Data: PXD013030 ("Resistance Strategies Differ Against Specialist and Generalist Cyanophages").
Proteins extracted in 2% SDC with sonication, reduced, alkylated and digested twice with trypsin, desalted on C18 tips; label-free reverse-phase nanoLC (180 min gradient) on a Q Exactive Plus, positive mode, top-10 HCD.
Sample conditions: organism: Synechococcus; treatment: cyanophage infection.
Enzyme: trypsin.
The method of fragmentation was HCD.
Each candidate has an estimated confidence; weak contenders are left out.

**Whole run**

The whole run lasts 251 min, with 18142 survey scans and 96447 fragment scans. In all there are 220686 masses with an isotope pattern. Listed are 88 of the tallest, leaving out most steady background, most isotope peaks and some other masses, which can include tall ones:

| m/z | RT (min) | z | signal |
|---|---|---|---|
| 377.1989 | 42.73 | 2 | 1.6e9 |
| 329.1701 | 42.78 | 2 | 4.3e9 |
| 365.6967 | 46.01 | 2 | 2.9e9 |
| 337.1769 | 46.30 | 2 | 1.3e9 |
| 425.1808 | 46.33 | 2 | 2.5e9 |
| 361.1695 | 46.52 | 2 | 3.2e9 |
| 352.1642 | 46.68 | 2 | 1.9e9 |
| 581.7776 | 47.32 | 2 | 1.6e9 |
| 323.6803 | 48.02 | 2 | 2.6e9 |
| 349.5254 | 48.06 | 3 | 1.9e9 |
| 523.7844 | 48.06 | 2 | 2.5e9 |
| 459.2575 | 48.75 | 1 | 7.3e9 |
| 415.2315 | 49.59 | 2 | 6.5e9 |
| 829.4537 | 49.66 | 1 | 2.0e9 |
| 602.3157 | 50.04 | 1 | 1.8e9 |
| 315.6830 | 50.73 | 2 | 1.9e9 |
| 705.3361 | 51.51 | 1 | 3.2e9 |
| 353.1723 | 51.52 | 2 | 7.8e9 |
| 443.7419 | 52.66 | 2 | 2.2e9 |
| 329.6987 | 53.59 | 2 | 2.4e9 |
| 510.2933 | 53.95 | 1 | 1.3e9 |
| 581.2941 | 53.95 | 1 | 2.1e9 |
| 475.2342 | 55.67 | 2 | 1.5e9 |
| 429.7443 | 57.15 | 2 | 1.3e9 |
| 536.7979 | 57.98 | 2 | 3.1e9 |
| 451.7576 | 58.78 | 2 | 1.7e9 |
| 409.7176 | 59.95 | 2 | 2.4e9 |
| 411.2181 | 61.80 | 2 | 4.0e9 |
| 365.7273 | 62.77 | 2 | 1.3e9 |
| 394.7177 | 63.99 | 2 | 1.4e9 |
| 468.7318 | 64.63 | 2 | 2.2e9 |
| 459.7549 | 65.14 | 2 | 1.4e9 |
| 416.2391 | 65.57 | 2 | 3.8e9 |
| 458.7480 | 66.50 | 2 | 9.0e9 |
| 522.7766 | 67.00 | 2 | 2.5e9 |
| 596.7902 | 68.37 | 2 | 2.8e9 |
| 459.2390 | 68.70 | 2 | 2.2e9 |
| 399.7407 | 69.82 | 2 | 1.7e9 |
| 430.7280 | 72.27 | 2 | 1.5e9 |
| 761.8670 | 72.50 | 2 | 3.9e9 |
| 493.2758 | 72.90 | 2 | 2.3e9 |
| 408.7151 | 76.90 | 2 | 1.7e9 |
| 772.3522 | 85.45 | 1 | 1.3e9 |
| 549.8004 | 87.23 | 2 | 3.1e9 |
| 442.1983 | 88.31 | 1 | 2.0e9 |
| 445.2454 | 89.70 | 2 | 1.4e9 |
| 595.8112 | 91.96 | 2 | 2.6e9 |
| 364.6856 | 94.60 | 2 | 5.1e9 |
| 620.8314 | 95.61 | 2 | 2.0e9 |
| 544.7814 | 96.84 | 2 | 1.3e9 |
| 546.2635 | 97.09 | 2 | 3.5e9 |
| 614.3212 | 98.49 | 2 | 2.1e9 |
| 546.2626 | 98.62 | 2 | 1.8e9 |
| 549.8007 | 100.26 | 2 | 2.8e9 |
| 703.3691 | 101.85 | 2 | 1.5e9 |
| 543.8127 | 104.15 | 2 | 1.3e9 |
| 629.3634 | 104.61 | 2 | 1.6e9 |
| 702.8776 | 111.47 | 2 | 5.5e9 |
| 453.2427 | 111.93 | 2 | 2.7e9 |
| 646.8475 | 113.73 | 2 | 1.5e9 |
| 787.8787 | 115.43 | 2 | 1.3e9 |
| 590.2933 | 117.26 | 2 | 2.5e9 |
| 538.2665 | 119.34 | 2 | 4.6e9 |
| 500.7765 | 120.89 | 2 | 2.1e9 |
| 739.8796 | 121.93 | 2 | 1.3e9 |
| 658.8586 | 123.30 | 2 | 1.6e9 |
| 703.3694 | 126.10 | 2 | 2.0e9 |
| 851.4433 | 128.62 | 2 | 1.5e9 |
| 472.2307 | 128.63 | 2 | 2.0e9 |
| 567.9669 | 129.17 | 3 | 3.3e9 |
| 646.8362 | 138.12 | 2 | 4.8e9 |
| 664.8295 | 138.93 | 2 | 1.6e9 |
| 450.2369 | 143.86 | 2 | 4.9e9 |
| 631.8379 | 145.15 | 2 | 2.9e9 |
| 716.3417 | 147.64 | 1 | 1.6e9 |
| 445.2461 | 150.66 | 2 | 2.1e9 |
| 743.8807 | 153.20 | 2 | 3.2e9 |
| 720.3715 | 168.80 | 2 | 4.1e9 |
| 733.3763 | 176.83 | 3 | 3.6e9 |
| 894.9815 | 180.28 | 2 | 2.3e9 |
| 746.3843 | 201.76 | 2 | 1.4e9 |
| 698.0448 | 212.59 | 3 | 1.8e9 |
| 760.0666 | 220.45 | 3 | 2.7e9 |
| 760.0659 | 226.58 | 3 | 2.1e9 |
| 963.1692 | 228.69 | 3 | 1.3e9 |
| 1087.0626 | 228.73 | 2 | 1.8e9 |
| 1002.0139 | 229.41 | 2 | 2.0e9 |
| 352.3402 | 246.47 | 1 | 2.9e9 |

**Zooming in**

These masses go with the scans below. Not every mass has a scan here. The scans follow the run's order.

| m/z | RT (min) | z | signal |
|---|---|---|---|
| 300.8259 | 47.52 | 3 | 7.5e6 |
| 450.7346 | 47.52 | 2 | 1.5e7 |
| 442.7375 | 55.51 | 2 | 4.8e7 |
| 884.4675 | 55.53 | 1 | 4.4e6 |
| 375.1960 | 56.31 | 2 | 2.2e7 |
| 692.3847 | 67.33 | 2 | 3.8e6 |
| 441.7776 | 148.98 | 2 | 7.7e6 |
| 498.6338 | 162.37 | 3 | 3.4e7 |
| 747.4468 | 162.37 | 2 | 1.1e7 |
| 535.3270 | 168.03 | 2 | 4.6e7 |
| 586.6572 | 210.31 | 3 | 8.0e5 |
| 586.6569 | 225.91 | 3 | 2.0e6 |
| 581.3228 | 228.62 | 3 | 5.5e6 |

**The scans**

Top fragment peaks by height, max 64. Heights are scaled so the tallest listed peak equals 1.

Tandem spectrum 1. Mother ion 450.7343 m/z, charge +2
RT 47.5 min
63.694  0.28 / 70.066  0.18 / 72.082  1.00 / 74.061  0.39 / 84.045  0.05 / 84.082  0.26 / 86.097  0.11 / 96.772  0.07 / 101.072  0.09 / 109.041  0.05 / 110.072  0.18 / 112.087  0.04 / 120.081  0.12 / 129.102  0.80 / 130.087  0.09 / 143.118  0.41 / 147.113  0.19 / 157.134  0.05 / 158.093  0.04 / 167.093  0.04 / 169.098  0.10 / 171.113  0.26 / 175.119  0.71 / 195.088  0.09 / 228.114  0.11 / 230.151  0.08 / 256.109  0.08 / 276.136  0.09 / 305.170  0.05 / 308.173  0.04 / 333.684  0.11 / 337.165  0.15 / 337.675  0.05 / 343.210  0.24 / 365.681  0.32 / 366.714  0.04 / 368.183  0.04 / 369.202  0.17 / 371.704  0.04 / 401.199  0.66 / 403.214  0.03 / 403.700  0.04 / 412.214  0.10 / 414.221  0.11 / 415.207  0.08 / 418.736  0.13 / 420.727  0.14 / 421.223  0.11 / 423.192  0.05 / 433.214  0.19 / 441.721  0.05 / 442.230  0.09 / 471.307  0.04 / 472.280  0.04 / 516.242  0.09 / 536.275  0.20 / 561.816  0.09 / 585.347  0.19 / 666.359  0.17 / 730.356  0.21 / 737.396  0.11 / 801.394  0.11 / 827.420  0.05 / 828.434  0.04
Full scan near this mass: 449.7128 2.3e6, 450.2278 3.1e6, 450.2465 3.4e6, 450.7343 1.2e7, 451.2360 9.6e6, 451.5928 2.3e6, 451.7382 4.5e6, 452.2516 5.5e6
Assignment: VAGHLM(ox)EK
Confidence: almost certain
Fragment matches:
147.113	y1
423.192	y3
536.275	y4
730.356	y6
365.681	y6++
801.394	y7
401.199	y7++
171.113	b2
129.102	y1-H2O
130.087	y1-NH3
472.280	y4-CH4SO
666.359	y6-CH4SO
333.684	y6-CH4SO++
737.396	y7-CH4SO
369.202	y7-CH4SO++
143.118	a2
418.736	precursor-CH4SO++
308.173	internal GHL
72.082	imm(V)
84.045	imm(E-H2O)
84.082	imm(K-NH3)
86.097	imm(L/I)
110.072	imm(H)

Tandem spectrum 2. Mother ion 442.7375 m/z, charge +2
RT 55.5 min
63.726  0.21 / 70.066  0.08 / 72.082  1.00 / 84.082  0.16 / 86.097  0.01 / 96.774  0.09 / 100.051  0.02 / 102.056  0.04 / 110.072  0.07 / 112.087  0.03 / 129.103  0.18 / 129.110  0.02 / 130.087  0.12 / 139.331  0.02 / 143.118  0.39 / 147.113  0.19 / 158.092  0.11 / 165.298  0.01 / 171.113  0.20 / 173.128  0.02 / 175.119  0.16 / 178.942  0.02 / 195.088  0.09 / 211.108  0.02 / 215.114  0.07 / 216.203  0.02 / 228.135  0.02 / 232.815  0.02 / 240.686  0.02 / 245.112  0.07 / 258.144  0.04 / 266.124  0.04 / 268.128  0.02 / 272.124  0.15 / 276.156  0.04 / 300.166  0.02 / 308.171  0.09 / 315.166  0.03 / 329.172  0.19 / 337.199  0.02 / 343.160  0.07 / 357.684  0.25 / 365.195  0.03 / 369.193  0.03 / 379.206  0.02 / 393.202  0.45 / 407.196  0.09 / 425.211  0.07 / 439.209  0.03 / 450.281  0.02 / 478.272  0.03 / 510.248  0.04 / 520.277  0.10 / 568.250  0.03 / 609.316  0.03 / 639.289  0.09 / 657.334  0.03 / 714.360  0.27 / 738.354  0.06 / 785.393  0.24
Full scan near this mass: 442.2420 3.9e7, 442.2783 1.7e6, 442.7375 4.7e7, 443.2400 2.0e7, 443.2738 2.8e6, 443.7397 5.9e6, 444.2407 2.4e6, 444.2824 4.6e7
Against scan 1, the neutral mass is about 15.99 Da lighter. The peaks in common include scan 1's b2 and y1. Moved by the same mass, divided by the ion's charge: scan 1's y3 to 407.196, y4 to 520.277, y6 to 714.360, y6++ to 357.684, y7 to 785.393.
Assignment: VAGHLMEK
Confidence: almost certain
Fragment matches:
147.113	y1
276.156	y2
407.196	y3
520.277	y4
657.334	y5
329.172	y5++
714.360	y6
357.684	y6++
785.393	y7
393.202	y7++
171.113	b2
228.135	b3
365.195	b4
478.272	b5
609.316	b6
738.354	b7
129.103	y1-H2O
130.087	y1-NH3
258.144	y2-H2O
143.118	a2
337.199	a4
450.281	a5
195.088	internal GH
266.124	internal AGH
308.171	internal GHL
379.206	internal AGHL
439.209	internal GHLM
72.082	imm(V)
84.082	imm(K-NH3)
86.097	imm(L/I)
102.056	imm(E)
110.072	imm(H)

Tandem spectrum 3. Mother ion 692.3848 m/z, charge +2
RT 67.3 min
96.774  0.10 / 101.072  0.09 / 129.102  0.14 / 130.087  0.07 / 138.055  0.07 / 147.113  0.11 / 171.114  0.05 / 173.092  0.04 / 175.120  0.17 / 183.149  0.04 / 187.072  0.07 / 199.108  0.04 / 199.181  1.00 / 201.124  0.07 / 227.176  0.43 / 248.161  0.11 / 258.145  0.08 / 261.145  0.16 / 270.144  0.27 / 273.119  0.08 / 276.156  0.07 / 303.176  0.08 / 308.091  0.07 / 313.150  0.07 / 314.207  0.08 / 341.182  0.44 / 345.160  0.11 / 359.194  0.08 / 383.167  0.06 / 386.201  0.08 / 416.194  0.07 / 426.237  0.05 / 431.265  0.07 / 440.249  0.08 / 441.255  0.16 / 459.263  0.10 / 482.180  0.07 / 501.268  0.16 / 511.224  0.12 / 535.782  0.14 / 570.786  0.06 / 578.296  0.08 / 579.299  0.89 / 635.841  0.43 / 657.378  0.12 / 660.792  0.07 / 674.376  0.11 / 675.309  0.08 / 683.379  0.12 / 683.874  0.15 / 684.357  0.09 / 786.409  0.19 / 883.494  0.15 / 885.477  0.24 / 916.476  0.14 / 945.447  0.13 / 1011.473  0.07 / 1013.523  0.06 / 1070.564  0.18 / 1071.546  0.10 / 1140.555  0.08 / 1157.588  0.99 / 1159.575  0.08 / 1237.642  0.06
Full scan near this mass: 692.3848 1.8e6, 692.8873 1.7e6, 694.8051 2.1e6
Assignment: IISGQVERPQEK
Confidence: almost certain
Fragment matches:
147.113	y1
276.156	y2
501.268	y4
657.378	y5
786.409	y6
885.477	y7
1013.523	y8
1070.564	y9
535.782	y9++
1157.588	y10
579.299	y10++
635.841	y11++
227.176	b2
314.207	b3
883.494	b8
1237.642	b11
129.102	y1-H2O
130.087	y1-NH3
258.145	y2-H2O
386.201	y3-H2O
1140.555	y10-NH3
570.786	y10-NH3++
199.181	a2
683.379	precursor-H2O++
683.874	precursor-NH3++
201.124	internal IS
273.119	internal SGQ
101.072	imm(Q)

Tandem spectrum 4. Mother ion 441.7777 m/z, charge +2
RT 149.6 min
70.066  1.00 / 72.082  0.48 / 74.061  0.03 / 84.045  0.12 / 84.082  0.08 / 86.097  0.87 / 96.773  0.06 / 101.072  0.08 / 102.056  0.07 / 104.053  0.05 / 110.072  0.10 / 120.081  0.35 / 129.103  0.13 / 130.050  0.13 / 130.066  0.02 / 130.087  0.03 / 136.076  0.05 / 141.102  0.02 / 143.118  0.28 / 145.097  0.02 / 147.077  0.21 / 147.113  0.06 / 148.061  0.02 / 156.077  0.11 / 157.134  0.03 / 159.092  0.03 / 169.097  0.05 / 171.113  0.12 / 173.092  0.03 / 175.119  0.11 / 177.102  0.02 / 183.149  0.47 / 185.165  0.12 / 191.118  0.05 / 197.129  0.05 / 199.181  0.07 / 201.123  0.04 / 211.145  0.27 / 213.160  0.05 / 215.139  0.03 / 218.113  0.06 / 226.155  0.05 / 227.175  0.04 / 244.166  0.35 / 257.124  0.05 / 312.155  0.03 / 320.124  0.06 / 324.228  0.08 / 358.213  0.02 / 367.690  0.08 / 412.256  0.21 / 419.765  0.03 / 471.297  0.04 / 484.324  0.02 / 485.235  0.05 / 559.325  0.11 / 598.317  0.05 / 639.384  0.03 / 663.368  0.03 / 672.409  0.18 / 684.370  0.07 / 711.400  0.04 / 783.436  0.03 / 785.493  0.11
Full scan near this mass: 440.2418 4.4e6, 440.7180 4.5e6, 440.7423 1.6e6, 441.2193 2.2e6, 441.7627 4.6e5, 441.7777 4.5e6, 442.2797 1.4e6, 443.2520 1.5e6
Assignment: PLLFPAPK
Confidence: highly likely
Other candidates: PILFPAPK (less likely)
Fragment matches (first sequence):
147.113	y1
244.166	y2
412.256	y4
559.325	y5
672.409	y6
785.493	y7
211.145	b2
324.228	b3
471.297	b4
639.384	b6
129.103	y1-H2O
130.087	y1-NH3
226.155	y2-H2O
183.149	a2
141.102	internal PA-CO
169.097	internal PA
199.181	internal LL-CO
227.175	internal LL
358.213	internal LFP
70.066	imm(P)
84.082	imm(K-NH3)
86.097	imm(L/I)
120.081	imm(F)

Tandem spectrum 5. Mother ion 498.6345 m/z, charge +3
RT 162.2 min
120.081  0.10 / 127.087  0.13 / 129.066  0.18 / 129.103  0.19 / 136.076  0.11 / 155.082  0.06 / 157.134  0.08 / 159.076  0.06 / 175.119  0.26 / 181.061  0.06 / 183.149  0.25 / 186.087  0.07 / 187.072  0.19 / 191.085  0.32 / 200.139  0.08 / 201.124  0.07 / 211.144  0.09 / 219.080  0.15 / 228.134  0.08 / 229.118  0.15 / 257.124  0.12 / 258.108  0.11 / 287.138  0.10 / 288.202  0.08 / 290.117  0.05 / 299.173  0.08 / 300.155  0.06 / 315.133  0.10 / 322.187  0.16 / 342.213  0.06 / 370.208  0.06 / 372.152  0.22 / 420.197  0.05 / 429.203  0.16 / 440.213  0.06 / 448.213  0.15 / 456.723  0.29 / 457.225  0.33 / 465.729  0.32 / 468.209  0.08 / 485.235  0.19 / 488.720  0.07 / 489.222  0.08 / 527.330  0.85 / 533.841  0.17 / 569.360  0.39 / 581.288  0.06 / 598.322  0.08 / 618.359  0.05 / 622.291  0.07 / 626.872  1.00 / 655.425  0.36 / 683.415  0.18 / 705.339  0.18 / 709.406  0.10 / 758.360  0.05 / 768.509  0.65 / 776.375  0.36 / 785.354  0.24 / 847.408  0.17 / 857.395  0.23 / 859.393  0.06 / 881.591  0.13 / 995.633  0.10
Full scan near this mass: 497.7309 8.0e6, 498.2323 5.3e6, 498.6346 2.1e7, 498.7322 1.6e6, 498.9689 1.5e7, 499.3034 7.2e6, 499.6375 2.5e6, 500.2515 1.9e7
Assignment: GAIDAANILKPALAR
Confidence: almost certain
Fragment matches:
175.119	y1
527.330	y5
655.425	y6
768.509	y7
881.591	y8
995.633	y9
533.841	y10++
569.360	y11++
626.872	y12++
683.415	y13++
129.066	b2
342.213	y3-NH3
618.359	y12-NH3++
257.124	internal AAN
258.108	internal DAA
299.173	internal ANI
300.155	internal AID
370.208	internal AANI
372.152	internal DAAN

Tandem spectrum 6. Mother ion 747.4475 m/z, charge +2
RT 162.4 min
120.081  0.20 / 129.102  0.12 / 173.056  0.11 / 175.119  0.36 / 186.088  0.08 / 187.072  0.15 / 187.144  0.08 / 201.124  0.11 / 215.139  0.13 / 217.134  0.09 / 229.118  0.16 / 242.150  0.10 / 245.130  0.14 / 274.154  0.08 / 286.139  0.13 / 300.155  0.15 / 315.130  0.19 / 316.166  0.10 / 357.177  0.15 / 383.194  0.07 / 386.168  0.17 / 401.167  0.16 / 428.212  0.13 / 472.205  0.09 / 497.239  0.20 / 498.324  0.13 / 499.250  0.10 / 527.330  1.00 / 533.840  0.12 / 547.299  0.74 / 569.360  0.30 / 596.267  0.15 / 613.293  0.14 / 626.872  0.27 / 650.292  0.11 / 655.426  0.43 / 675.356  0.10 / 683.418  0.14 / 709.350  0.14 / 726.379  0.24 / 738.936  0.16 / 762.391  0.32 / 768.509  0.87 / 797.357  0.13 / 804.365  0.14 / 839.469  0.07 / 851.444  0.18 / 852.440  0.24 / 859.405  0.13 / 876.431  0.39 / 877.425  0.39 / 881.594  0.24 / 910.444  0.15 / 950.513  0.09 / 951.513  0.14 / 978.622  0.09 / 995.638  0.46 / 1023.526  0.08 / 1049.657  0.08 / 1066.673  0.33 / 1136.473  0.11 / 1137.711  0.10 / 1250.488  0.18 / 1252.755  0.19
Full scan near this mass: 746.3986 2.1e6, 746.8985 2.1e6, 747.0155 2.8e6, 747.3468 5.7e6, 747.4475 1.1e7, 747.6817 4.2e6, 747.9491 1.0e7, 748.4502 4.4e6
Same neutral mass as scan 5, at another charge and at about the same time. The peaks in common include scan 5's y6, y7, y8, y9, y10++, y11++, y12++ and y13++.
Assignment: GAIDAANILKPALAR
Confidence: almost certain
Fragment matches:
175.119	y1
527.330	y5
655.426	y6
768.509	y7
881.594	y8
995.638	y9
498.324	y9++
1066.673	y10
533.840	y10++
1137.711	y11
569.360	y11++
626.872	y12++
683.418	y13++
242.150	b3
357.177	b4
428.212	b5
499.250	b6
613.293	b7
726.379	b8
839.469	b9
1049.657	y10-NH3
596.267	b7-NH3
709.350	b8-NH3
738.936	precursor-NH3++
186.088	internal AN
187.072	internal DA
201.124	internal ID-CO
229.118	internal ID
300.155	internal AID

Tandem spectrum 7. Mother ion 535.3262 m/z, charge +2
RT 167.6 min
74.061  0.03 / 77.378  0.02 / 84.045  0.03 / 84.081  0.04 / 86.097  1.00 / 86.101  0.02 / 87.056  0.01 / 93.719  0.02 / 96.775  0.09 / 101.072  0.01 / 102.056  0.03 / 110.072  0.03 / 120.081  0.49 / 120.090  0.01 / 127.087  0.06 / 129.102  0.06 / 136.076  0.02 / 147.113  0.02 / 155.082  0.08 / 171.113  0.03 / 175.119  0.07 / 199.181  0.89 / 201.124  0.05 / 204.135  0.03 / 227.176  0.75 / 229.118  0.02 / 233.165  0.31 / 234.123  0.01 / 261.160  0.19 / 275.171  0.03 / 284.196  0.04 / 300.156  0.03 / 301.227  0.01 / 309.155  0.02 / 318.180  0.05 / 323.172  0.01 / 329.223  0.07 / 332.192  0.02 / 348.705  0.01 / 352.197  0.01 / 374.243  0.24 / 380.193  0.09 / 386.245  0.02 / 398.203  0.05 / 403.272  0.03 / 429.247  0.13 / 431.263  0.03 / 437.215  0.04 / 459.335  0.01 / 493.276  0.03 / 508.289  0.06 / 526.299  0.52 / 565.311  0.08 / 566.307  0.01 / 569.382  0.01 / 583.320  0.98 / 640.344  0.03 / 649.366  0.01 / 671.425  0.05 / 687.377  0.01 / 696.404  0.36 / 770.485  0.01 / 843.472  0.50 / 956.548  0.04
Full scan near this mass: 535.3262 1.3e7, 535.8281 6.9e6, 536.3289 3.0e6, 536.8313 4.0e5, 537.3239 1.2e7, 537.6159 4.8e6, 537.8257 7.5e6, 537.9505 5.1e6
Assignment: LLFLGPPGAGK
Confidence: highly likely
Other candidates: LIFLGPPGAGK (less likely)
Fragment matches (first sequence):
147.113	y1
204.135	y2
275.171	y3
332.192	y4
429.247	y5
526.299	y6
583.320	y7
696.404	y8
348.705	y8++
843.472	y9
956.548	y10
227.176	b2
374.243	b3
129.102	y1-H2O
199.181	a2
127.087	internal GP-CO
155.082	internal GP
171.113	internal LG
233.165	internal LF-CO
261.160	internal LF
309.155	internal GPPG
318.180	internal FLG
323.172	internal PPGA
380.193	internal PPGAG
431.263	internal LFLG
84.081	imm(K-NH3)
86.097	imm(L/I)
120.081	imm(F)

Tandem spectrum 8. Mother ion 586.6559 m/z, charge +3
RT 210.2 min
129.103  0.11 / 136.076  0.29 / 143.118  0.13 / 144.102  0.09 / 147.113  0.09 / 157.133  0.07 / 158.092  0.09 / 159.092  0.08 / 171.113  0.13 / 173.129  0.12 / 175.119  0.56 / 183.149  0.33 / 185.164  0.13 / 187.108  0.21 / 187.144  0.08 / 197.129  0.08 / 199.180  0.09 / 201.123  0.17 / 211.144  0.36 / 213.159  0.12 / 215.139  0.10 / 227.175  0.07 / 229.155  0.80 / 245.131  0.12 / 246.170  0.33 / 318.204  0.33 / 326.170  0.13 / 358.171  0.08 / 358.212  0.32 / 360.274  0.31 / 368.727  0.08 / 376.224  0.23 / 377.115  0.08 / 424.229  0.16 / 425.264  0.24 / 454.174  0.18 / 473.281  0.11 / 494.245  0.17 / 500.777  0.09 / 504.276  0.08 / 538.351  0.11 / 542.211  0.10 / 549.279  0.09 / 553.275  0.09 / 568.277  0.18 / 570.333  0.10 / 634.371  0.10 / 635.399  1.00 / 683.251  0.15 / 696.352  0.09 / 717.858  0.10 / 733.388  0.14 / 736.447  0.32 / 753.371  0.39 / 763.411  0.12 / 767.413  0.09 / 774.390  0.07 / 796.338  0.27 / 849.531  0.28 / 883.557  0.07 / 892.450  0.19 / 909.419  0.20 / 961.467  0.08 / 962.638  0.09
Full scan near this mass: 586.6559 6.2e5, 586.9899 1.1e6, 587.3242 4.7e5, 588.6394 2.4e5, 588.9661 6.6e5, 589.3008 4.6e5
Assignment: MGFAM(ox)ELILTPIIHR
Confidence: about even
Other candidates: M(ox)GFAMELILTPIIHR (about even)
Fragment matches (first sequence):
175.119	y1
425.264	y3
538.351	y4
635.399	y5
318.204	y5++
736.447	y6
368.727	y6++
849.531	y7
683.251	b6
796.338	b7
909.419	b8
158.092	y1-NH3

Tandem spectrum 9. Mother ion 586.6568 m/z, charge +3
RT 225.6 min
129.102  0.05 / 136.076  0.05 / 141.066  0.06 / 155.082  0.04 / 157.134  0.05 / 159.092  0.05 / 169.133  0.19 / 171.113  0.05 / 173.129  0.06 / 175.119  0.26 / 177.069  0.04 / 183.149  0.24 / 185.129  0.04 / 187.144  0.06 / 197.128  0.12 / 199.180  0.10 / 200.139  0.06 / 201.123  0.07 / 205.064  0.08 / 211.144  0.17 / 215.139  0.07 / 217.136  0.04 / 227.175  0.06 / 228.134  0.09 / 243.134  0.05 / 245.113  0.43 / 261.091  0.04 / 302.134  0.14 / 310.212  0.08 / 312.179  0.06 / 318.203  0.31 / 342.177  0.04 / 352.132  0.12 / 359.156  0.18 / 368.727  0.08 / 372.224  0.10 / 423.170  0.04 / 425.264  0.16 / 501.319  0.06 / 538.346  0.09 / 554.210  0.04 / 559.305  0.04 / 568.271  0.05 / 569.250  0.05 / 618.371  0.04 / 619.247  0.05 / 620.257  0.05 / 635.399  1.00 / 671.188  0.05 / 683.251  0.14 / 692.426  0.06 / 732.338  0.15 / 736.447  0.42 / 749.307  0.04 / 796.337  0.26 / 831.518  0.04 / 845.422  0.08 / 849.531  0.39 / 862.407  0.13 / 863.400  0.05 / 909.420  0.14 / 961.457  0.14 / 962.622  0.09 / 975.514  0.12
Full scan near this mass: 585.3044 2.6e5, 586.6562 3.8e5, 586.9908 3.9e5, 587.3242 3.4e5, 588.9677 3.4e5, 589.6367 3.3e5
Assignment: M(ox)GFAMELILTPIIHR
Confidence: almost certain
Fragment matches:
175.119	y1
312.179	y2
425.264	y3
538.346	y4
635.399	y5
318.203	y5++
736.447	y6
368.727	y6++
849.531	y7
962.622	y8
205.064	b2
352.132	b3
423.170	b4
554.210	b5
683.251	b6
796.337	b7
909.420	b8
618.371	y5-NH3
831.518	y7-H2O
141.066	b2-CH4SO
732.338	b7-CH4SO
845.422	b8-CH4SO
177.069	a2
183.149	internal PI-CO
187.144	internal LT-CO
197.128	internal LT-H2O
199.180	internal LI-CO
211.144	internal PI
215.139	internal LT
227.175	internal LI
243.134	internal EL
261.091	internal ME

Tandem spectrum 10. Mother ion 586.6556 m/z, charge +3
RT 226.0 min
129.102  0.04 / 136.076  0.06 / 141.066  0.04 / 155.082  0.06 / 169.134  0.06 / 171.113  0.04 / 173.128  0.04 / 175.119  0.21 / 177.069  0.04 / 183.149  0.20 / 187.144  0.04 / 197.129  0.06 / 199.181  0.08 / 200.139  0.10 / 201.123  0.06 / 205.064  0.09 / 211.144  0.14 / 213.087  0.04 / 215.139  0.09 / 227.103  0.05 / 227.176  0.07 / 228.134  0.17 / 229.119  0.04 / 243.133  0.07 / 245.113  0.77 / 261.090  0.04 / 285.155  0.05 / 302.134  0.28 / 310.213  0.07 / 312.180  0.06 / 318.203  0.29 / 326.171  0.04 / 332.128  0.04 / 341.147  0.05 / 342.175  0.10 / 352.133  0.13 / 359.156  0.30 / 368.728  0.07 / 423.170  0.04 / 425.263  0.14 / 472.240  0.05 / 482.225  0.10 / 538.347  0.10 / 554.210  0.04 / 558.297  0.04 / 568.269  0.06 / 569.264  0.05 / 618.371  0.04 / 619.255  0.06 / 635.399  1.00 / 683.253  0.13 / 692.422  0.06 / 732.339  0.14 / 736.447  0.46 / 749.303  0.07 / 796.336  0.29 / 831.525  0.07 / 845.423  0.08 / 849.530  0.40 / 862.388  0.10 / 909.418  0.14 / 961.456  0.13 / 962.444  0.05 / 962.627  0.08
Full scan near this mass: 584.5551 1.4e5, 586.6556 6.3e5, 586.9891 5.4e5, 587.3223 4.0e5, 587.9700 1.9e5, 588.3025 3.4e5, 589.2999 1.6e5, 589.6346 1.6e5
Same precursor as scan 9 and at about the same time. The peaks in common include scan 9's y2, y3, y4, y5, y5++, y6, y6++ and y7.
Assignment: M(ox)GFAMELILTPIIHR
Confidence: almost certain
Fragment matches:
175.119	y1
312.180	y2
425.263	y3
538.347	y4
635.399	y5
318.203	y5++
736.447	y6
368.728	y6++
849.530	y7
205.064	b2
352.133	b3
423.170	b4
554.210	b5
683.253	b6
796.336	b7
909.418	b8
618.371	y5-NH3
831.525	y7-H2O
141.066	b2-CH4SO
619.255	b6-CH4SO
732.339	b7-CH4SO
845.423	b8-CH4SO
177.069	a2
183.149	internal PI-CO
187.144	internal LT-CO
197.129	internal LT-H2O
199.181	internal LI-CO
211.144	internal PI
215.139	internal LT
227.176	internal LI
243.133	internal EL
261.090	internal ME
332.128	internal AME

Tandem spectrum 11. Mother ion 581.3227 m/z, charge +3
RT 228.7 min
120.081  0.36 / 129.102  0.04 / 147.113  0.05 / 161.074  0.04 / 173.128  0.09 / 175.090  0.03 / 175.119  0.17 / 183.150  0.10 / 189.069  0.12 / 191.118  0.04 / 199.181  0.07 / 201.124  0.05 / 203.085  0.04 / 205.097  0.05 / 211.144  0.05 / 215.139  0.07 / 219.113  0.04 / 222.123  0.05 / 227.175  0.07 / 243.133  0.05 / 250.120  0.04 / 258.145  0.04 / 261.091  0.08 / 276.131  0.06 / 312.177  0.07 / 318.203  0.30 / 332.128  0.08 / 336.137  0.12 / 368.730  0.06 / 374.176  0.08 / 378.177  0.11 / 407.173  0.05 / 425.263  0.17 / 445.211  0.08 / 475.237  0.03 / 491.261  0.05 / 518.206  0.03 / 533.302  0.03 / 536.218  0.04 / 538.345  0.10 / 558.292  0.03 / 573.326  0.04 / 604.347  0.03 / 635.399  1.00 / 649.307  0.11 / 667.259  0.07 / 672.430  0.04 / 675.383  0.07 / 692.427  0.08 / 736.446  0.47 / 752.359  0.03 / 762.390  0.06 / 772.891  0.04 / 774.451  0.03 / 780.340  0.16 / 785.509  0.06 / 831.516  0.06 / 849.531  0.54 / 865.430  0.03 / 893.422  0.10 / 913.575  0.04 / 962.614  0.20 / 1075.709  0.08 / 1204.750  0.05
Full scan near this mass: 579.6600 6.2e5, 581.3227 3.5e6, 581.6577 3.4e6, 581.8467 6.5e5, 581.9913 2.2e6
Against scan 10, this peptide measures about 16.00 Da lighter. Recurring here: that scan's y2, y3, y4, y5, y5++, y6, y6++ and y7. Shifted by that mass: that scan's b2 to 189.069, b3 to 336.137, b4 to 407.173, b6 to 667.259, b7 to 780.340.
Assignment: MGFAMELILTPIIHR
Confidence: almost certain
Fragment matches:
175.119	y1
312.177	y2
425.263	y3
538.345	y4
635.399	y5
318.203	y5++
736.446	y6
368.730	y6++
849.531	y7
962.614	y8
1075.709	y9
1204.750	y10
189.069	b2
336.137	b3
407.173	b4
667.259	b6
780.340	b7
893.422	b8
831.516	y7-H2O
161.074	a2
865.430	a8
175.090	internal AM-CO
183.150	internal PI-CO
191.118	internal FA-CO
199.181	internal LI-CO
203.085	internal AM
205.097	internal GF
211.144	internal PI
215.139	internal LT
219.113	internal FA
227.175	internal LI
243.133	internal EL
261.091	internal ME
332.128	internal AME
374.176	internal MEL
445.211	internal AMEL
120.081	imm(F)

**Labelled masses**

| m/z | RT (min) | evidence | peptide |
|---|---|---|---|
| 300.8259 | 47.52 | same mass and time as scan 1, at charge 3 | VAGHLM(ox)EK |
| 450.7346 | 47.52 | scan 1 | VAGHLM(ox)EK |
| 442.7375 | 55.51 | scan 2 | VAGHLMEK |
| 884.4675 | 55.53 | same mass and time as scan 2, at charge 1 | VAGHLMEK |
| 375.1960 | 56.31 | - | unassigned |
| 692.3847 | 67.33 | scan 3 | IISGQVERPQEK |
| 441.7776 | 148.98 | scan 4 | PLLFPAPK |
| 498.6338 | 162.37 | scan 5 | GAIDAANILKPALAR |
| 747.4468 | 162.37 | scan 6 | GAIDAANILKPALAR |
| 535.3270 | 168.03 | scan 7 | LLFLGPPGAGK |
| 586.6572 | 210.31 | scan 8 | MGFAM(ox)ELILTPIIHR (site uncertain) |
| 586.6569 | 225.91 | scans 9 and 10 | M(ox)GFAMELILTPIIHR |
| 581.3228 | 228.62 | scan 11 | MGFAMELILTPIIHR |